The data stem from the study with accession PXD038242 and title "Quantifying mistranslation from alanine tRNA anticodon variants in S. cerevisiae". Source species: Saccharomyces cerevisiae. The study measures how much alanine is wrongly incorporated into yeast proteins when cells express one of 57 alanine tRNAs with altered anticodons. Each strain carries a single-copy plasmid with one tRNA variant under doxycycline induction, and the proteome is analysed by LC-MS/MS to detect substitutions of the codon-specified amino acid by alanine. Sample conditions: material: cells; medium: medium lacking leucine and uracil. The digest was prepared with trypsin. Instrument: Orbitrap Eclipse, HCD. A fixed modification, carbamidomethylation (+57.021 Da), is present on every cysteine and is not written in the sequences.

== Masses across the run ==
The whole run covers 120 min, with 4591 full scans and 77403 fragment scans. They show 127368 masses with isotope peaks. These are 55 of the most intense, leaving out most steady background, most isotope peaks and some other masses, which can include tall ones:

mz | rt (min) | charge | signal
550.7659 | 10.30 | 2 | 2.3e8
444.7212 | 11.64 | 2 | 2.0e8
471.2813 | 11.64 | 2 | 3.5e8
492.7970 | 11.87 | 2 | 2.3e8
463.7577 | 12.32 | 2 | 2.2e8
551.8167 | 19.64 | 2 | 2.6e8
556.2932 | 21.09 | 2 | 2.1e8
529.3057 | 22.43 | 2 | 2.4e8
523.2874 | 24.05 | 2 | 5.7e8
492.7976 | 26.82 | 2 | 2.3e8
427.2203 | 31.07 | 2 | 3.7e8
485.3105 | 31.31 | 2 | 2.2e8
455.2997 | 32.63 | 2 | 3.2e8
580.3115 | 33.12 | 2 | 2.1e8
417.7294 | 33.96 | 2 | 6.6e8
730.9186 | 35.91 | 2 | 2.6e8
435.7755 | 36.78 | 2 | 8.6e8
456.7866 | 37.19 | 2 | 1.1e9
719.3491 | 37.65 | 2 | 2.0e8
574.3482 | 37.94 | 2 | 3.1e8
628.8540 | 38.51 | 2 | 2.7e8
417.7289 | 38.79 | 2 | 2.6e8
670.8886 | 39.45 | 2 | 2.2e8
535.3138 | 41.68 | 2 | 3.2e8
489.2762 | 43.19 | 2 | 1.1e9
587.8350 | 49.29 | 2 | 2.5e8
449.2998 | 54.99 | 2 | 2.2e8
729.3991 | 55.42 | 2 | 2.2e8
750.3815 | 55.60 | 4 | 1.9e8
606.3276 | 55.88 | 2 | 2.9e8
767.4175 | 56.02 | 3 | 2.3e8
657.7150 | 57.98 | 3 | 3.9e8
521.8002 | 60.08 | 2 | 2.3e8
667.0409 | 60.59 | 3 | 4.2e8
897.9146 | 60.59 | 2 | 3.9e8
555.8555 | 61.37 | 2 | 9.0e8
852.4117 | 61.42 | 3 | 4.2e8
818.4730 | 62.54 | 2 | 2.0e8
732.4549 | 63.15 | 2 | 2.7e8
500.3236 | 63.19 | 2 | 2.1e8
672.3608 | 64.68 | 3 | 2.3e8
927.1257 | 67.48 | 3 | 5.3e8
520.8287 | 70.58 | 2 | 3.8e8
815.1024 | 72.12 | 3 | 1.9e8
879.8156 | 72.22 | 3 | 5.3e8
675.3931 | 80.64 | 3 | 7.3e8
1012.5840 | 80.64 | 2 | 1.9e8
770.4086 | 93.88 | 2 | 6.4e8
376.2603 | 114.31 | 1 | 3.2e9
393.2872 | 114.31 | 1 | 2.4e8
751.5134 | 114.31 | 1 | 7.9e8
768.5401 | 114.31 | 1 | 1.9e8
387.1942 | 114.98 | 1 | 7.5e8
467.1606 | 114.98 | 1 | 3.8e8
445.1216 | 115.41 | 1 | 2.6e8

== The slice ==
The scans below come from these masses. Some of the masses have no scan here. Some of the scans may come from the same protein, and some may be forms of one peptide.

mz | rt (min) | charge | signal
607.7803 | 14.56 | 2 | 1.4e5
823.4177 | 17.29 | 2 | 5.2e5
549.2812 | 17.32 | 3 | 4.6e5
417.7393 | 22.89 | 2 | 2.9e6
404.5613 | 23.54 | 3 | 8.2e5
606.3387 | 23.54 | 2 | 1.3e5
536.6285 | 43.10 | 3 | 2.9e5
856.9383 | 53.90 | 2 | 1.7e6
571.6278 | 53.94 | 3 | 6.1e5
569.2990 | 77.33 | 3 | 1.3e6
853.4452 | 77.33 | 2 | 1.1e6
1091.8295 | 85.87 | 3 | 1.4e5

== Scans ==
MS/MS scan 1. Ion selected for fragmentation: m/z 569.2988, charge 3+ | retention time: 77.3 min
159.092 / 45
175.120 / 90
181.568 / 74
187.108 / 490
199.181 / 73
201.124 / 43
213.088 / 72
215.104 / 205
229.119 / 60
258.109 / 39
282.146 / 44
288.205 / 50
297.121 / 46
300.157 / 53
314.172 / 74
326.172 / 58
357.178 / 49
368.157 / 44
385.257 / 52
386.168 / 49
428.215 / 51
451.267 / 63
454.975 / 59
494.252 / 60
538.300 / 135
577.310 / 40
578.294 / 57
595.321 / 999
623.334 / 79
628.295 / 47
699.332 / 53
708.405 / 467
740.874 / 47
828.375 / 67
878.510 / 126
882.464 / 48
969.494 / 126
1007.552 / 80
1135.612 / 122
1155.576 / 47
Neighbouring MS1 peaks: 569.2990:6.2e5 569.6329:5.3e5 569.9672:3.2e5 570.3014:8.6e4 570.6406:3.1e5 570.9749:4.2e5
First choice: DVVEQGAEK[Acetyl]LGSYLR
Reliability: very strong
Fragment annotation:
| m/z | ion |
|---|---|
| 175.120 | y1 |
| 187.108 | a2 |
| 201.124 | internal-VE-CO |
| 215.104 | b2 |
| 229.119 | internal-VE |
| 258.109 | internal-EQ |
| 282.146 | internal-EK[Acetyl]-H2O |
| 288.205 | y2 |
| 300.157 | internal-EK[Acetyl] |
| 314.172 | b3 |
| 357.178 | internal-VEQ |
| 386.168 | internal-EQGA |
| 428.215 | internal-GAEK[Acetyl] |
| 451.267 | y3 |
| 538.300 | y4 |
| 577.310 | y5-H2O |
| 578.294 | y5-NH3 |
| 595.321 | y5 |
| 623.334 | y11-H2O++ |
| 628.295 | b6 |
| 699.332 | b7 |
| 708.405 | y6 |
| 828.375 | b8 |
| 878.510 | y7 |
| 1007.552 | y8 |
| 1135.612 | y10 |

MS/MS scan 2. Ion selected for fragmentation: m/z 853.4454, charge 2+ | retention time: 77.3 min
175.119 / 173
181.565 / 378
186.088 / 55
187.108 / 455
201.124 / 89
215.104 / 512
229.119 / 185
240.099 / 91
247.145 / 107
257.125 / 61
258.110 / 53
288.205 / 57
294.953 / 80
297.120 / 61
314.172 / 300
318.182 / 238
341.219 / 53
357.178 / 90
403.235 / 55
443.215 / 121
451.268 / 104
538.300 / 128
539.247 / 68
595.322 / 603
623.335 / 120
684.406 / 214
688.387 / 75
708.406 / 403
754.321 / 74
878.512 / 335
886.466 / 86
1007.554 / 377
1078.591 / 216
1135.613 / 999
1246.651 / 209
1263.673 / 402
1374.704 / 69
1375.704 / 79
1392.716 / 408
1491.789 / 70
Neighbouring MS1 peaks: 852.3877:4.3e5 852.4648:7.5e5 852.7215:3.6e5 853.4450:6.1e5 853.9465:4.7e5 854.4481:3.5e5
Same neutral mass as scan 1, in a different charge state and at about the same time. Shared peaks include that scan's y2, y3, y4, y5, y6, y7, y8 and y10.
First choice: DVVEQGAEK[Acetyl]LGSYLR
Reliability: very strong
Fragment annotation:
| m/z | ion |
|---|---|
| 175.119 | y1 |
| 186.088 | internal-QG |
| 187.108 | a2 |
| 201.124 | internal-VE-CO |
| 215.104 | b2 |
| 229.119 | internal-VE |
| 240.099 | internal-EQ-H2O |
| 257.125 | internal-QGA |
| 258.110 | internal-EQ |
| 288.205 | y2 |
| 314.172 | b3 |
| 341.219 | internal-K[Acetyl]LG |
| 357.178 | internal-VEQ |
| 443.215 | b4 |
| 451.268 | y3 |
| 538.300 | y4 |
| 595.322 | y5 |
| 623.335 | y11-H2O++ |
| 708.406 | y6 |
| 878.512 | y7 |
| 1007.554 | y8 |
| 1078.591 | y9 |
| 1135.613 | y10 |
| 1246.651 | y11-NH3 |
| 1263.673 | y11 |
| 1374.704 | y12-H2O |
| 1375.704 | y12-H2O M+1 |
| 1392.716 | y12 |
| 1491.789 | y13 |

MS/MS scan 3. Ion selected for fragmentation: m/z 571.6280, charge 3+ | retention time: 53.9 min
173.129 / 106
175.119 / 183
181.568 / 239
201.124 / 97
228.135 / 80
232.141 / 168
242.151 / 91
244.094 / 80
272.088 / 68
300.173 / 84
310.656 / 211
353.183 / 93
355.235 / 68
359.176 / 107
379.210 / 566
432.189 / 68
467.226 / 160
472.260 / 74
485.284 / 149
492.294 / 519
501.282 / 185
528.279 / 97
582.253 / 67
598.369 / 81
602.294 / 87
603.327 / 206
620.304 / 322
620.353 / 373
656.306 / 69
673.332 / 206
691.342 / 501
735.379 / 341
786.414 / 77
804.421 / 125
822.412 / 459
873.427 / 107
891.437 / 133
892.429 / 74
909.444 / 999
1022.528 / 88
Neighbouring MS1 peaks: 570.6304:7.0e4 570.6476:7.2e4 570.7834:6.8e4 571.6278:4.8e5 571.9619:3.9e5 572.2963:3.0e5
First choice: YGTQK[Acetyl]AISSDQLFGR
Reliability: very strong
Fragment annotation:
| m/z | ion |
|---|---|
| 173.129 | internal-IS-CO |
| 175.119 | y1 |
| 201.124 | internal-IS |
| 232.141 | y2 |
| 242.151 | internal-K[Acetyl]A |
| 244.094 | internal-DQ |
| 310.656 | b5++ |
| 355.235 | internal-K[Acetyl]AI |
| 379.210 | y3 |
| 432.189 | b4-H2O |
| 492.294 | y4 |
| 602.294 | b5-H2O |
| 603.327 | y5-NH3 |
| 620.304 | b5 |
| 620.353 | y5 |
| 673.332 | b6-H2O |
| 691.342 | b6 |
| 735.379 | y6 |
| 786.414 | b7-H2O |
| 804.421 | b7 |
| 822.412 | y7 |
| 891.437 | y8-H2O |
| 909.444 | y8 |
| 1022.528 | y9 |

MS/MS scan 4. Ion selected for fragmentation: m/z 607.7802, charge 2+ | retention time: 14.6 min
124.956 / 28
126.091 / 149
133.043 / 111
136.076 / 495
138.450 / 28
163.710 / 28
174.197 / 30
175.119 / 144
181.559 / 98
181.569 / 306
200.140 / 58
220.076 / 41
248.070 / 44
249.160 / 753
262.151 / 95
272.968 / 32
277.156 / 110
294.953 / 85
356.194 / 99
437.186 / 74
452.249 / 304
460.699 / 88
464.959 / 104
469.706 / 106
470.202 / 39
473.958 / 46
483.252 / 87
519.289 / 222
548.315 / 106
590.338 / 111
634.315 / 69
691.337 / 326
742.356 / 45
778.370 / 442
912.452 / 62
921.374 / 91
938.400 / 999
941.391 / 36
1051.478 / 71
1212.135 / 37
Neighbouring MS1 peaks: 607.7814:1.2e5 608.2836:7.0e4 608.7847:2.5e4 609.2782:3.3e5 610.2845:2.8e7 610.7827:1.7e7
First choice: YICSGDSK[Acetyl]SR
Reliability: very strong
Fragment annotation:
| m/z | ion |
|---|---|
| 126.091 | imm K(ac)-NH3 |
| 133.043 | imm C(cam) |
| 136.076 | imm Y |
| 175.119 | y1 |
| 220.076 | internal-CS-CO |
| 248.070 | internal-CS |
| 249.160 | a2 |
| 262.151 | y2 |
| 277.156 | b2 |
| 437.186 | b3 |
| 460.699 | y8-H2O++ |
| 469.706 | y8++ |
| 519.289 | y4 |
| 634.315 | y5 |
| 691.337 | y6 |
| 778.370 | y7 |
| 921.374 | y8-NH3 |
| 938.400 | y8 |
| 1051.478 | y9 |

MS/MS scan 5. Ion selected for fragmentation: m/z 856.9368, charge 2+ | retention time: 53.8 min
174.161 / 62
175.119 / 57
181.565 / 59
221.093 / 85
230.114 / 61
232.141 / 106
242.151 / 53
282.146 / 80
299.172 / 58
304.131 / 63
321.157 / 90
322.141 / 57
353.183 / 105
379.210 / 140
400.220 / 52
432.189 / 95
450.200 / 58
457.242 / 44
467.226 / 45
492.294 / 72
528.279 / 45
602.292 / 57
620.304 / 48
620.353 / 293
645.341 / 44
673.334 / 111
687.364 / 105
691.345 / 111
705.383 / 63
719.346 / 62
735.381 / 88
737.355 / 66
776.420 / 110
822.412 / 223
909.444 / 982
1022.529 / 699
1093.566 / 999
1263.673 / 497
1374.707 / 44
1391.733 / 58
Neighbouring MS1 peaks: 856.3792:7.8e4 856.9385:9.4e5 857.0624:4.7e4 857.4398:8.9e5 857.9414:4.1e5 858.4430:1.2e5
Same neutral mass as scan 3, in a different charge state and at about the same time. Recurring here: that scan's y2, y3, y4, y5, y6, y7, y8 and y9.
First choice: YGTQK[Acetyl]AISSDQLFGR
Reliability: very strong
Fragment annotation:
| m/z | ion |
|---|---|
| 175.119 | y1 |
| 221.093 | b2 |
| 230.114 | internal-TQ |
| 232.141 | y2 |
| 242.151 | internal-K[Acetyl]A |
| 299.172 | internal-QK[Acetyl] |
| 304.131 | b3-H2O |
| 322.141 | b3 |
| 379.210 | y3 |
| 400.220 | internal-TQK[Acetyl] |
| 432.189 | b4-H2O |
| 450.200 | b4 |
| 457.242 | internal-GTQK[Acetyl] |
| 492.294 | y4 |
| 602.292 | b5-H2O |
| 620.304 | b5 |
| 620.353 | y5 |
| 673.334 | b6-H2O |
| 687.364 | y12-H2O++ |
| 691.345 | b6 |
| 735.381 | y6 |
| 822.412 | y7 |
| 909.444 | y8 |
| 1022.529 | y9 |
| 1093.566 | y10 |
| 1263.673 | y11 |
| 1374.707 | y12-NH3 |
| 1391.733 | y12 |

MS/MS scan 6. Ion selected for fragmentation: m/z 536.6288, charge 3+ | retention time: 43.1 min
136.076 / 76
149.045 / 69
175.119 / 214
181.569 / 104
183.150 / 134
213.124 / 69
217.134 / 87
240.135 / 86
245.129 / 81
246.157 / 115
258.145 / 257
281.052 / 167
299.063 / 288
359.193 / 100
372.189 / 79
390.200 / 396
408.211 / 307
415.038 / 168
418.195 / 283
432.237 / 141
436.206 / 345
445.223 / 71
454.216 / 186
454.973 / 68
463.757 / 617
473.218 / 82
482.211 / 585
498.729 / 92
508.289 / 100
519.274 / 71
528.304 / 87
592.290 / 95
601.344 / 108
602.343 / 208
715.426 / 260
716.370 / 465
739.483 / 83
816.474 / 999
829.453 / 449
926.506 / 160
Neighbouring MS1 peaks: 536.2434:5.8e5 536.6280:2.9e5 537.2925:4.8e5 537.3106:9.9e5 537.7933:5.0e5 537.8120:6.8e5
First choice: unidentified

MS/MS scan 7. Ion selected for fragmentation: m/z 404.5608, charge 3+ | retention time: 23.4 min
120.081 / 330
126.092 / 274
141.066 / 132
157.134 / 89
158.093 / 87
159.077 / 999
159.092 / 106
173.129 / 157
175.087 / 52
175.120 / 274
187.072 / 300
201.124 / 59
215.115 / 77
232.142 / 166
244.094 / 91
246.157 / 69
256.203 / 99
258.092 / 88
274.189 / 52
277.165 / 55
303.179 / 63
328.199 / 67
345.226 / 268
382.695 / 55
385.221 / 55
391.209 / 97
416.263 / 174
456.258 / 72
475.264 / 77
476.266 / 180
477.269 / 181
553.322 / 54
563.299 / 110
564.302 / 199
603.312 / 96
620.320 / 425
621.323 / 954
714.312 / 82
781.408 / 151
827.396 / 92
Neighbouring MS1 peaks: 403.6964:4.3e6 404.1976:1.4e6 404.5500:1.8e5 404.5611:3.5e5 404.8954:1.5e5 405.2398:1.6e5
First choice: FK[Acetyl]LGGNHK[Acetyl]AR
Reliability: strong
Fragment annotation:
| m/z | ion |
|---|---|
| 120.081 | imm F |
| 126.092 | imm K(ac)-NH3 |
| 158.093 | y1-NH3 |
| 175.120 | y1 |
| 246.157 | y2 |
| 277.165 | y4++ |
| 382.695 | y7-NH3++ |
| 391.209 | y7++ |
| 416.263 | y3 |
| 553.322 | y4 |
| 781.408 | y7 |

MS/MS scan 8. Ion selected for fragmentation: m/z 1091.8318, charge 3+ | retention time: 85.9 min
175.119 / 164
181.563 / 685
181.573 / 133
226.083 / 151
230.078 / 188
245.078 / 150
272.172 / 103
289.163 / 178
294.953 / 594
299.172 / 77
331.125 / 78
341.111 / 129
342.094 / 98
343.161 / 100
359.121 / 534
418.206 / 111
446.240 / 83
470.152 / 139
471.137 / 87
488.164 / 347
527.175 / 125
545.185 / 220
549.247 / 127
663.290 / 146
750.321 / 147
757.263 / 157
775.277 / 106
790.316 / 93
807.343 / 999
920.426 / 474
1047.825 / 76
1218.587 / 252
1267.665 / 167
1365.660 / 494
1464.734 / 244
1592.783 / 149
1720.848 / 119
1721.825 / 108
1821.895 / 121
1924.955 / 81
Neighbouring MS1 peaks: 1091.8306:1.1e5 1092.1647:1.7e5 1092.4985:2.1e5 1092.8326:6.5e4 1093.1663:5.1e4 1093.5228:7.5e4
First choice: [Acetyl]-SNDEGETFATEQTTQQVFQK[Acetyl]LGSNMENR
Reliability: very strong
Fragment annotation:
| m/z | ion |
|---|---|
| 175.119 | y1 |
| 226.083 | b2-H2O |
| 230.078 | internal-ND |
| 245.078 | internal-DE |
| 289.163 | y2 |
| 299.172 | internal-QK[Acetyl] |
| 331.125 | a3 |
| 341.111 | b3-H2O |
| 342.094 | b3-NH3 |
| 359.121 | b3 |
| 418.206 | y3 |
| 446.240 | internal-FQK[Acetyl] |
| 470.152 | b4-H2O |
| 471.137 | b4-NH3 |
| 488.164 | b4 |
| 527.175 | b5-H2O |
| 545.185 | b5 |
| 549.247 | y4 |
| 663.290 | y5 |
| 750.321 | y6 |
| 757.263 | b7-H2O |
| 775.277 | b7 |
| 790.316 | y7-NH3 |
| 807.343 | y7 |
| 920.426 | y8 |
| 1218.587 | y10 |
| 1365.660 | y11 |
| 1464.734 | y12 |
| 1592.783 | y13 |
| 1720.848 | y14 |
| 1821.895 | y15 |

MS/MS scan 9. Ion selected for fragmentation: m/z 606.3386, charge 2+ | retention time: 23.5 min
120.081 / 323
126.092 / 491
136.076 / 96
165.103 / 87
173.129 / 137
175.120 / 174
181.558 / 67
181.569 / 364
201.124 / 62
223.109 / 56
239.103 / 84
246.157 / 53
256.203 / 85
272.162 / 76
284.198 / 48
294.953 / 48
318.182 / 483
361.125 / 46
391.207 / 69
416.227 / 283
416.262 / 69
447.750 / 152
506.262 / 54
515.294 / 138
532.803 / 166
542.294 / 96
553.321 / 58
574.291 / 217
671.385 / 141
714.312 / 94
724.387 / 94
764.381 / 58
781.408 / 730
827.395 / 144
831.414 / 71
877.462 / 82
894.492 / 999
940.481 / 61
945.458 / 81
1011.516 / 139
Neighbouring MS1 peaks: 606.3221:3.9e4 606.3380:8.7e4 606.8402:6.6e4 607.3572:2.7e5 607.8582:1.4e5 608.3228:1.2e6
Same neutral mass as scan 7, at another charge and at about the same time. The peaks in common include scan 7's y1, y2, y3, y4, y7 and y7++.
First choice: FK[Acetyl]LGGNHK[Acetyl]AR
Reliability: strong
Fragment annotation:
| m/z | ion |
|---|---|
| 120.081 | imm F |
| 126.092 | imm K(ac)-NH3 |
| 175.120 | y1 |
| 246.157 | y2 |
| 256.203 | internal-K[Acetyl]L-CO |
| 284.198 | internal-K[Acetyl]L |
| 318.182 | b2 |
| 391.207 | y7++ |
| 416.262 | y3 |
| 447.750 | y8++ |
| 532.803 | y9++ |
| 553.321 | y4 |
| 724.387 | y6 |
| 764.381 | y7-NH3 |
| 781.408 | y7 |
| 877.462 | y8-NH3 |
| 894.492 | y8 |

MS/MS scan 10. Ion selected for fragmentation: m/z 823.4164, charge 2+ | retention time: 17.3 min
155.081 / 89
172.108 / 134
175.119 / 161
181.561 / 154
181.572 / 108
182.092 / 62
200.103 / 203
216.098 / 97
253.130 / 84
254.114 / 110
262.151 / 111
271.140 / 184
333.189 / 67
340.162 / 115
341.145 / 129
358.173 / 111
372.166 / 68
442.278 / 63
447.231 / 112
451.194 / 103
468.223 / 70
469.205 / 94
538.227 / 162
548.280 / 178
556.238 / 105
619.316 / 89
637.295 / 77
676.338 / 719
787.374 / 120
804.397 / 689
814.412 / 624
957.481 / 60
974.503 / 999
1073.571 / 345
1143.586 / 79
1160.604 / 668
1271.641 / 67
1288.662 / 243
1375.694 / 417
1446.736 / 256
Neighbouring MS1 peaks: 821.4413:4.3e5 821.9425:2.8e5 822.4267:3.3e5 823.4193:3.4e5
First choice: QAASQSVK[Acetyl]QGATNASR
Reliability: very strong
Fragment annotation:
| m/z | ion |
|---|---|
| 172.108 | a2 |
| 175.119 | y1 |
| 182.092 | b2-H2O |
| 200.103 | b2 |
| 216.098 | internal-SQ |
| 253.130 | b3-H2O |
| 254.114 | b3-NH3 |
| 262.151 | y2 |
| 271.140 | b3 |
| 333.189 | y3 |
| 340.162 | b4-H2O |
| 341.145 | b4-NH3 |
| 358.173 | b4 |
| 447.231 | y4 |
| 468.223 | b5-H2O |
| 469.205 | b5-NH3 |
| 548.280 | y5 |
| 556.238 | b6-NH3 |
| 619.316 | y6 |
| 676.338 | y7 |
| 787.374 | y8-NH3 |
| 804.397 | y8 |
| 814.412 | prec-H2O++ |
| 957.481 | y9-NH3 |
| 974.503 | y9 |
| 1073.571 | y10 |
| 1143.586 | y11-NH3 |
| 1160.604 | y11 |
| 1271.641 | y12-NH3 |
| 1288.662 | y12 |
| 1375.694 | y13 |
| 1446.736 | y14 |

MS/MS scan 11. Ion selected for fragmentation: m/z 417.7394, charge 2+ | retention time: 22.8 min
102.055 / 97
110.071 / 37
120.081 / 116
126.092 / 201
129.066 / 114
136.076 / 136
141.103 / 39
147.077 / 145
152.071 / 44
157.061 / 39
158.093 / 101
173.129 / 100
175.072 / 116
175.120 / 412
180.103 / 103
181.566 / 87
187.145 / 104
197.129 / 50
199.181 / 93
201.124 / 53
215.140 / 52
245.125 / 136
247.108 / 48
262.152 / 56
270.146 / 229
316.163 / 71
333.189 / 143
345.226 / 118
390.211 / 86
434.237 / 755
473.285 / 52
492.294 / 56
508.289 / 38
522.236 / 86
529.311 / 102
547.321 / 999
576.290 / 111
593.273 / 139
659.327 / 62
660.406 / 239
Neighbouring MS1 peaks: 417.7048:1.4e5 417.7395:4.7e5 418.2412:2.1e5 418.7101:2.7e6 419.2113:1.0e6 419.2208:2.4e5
First choice: SSILTASR
Reliability: very strong
Fragment annotation:
| m/z | ion |
|---|---|
| 147.077 | a2 |
| 157.061 | b2-H2O |
| 158.093 | y1-NH3 |
| 173.129 | internal-SI-CO |
| 175.072 | b2 |
| 175.120 | y1 |
| 187.145 | internal-LT-CO |
| 197.129 | internal-LT-H2O |
| 201.124 | internal-SI |
| 215.140 | internal-LT |
| 245.125 | y2-NH3 |
| 262.152 | y2 |
| 270.146 | b3-H2O |
| 316.163 | y3-NH3 |
| 333.189 | y3 |
| 434.237 | y4 |
| 529.311 | y5-H2O |
| 547.321 | y5 |
| 660.406 | y6 |

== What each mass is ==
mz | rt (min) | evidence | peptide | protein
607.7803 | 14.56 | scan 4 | YICSGDSK[Acetyl]SR | CDC40
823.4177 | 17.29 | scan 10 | QAASQSVK[Acetyl]QGATNASR | PAM16
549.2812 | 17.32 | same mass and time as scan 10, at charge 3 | QAASQSVK[Acetyl]QGATNASR | PAM16
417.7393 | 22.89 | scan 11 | SSILTASR | GLO3
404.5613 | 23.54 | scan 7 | FK[Acetyl]LGGNHK[Acetyl]AR | GLO3
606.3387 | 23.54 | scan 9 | FK[Acetyl]LGGNHK[Acetyl]AR | GLO3
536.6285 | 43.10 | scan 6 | unassigned | -
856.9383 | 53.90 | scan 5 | YGTQK[Acetyl]AISSDQLFGR | GLO3
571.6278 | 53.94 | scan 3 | YGTQK[Acetyl]AISSDQLFGR | GLO3
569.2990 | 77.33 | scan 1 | DVVEQGAEK[Acetyl]LGSYLR | GLO3
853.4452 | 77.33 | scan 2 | DVVEQGAEK[Acetyl]LGSYLR | GLO3
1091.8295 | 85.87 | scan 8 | [Acetyl]-SNDEGETFATEQTTQQVFQK[Acetyl]LGSNMENR | GLO3

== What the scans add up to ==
- Scans 1, 2, 3, 5, 7, 8, 9 and 11: 5 peptides of ADP-ribosylation factor GTPase-activating protein GLO3 (GLO3, P38682). These scans cover residues 2-29, 84-93, 216-223, 382-396 and 474-488 of its 493 residues.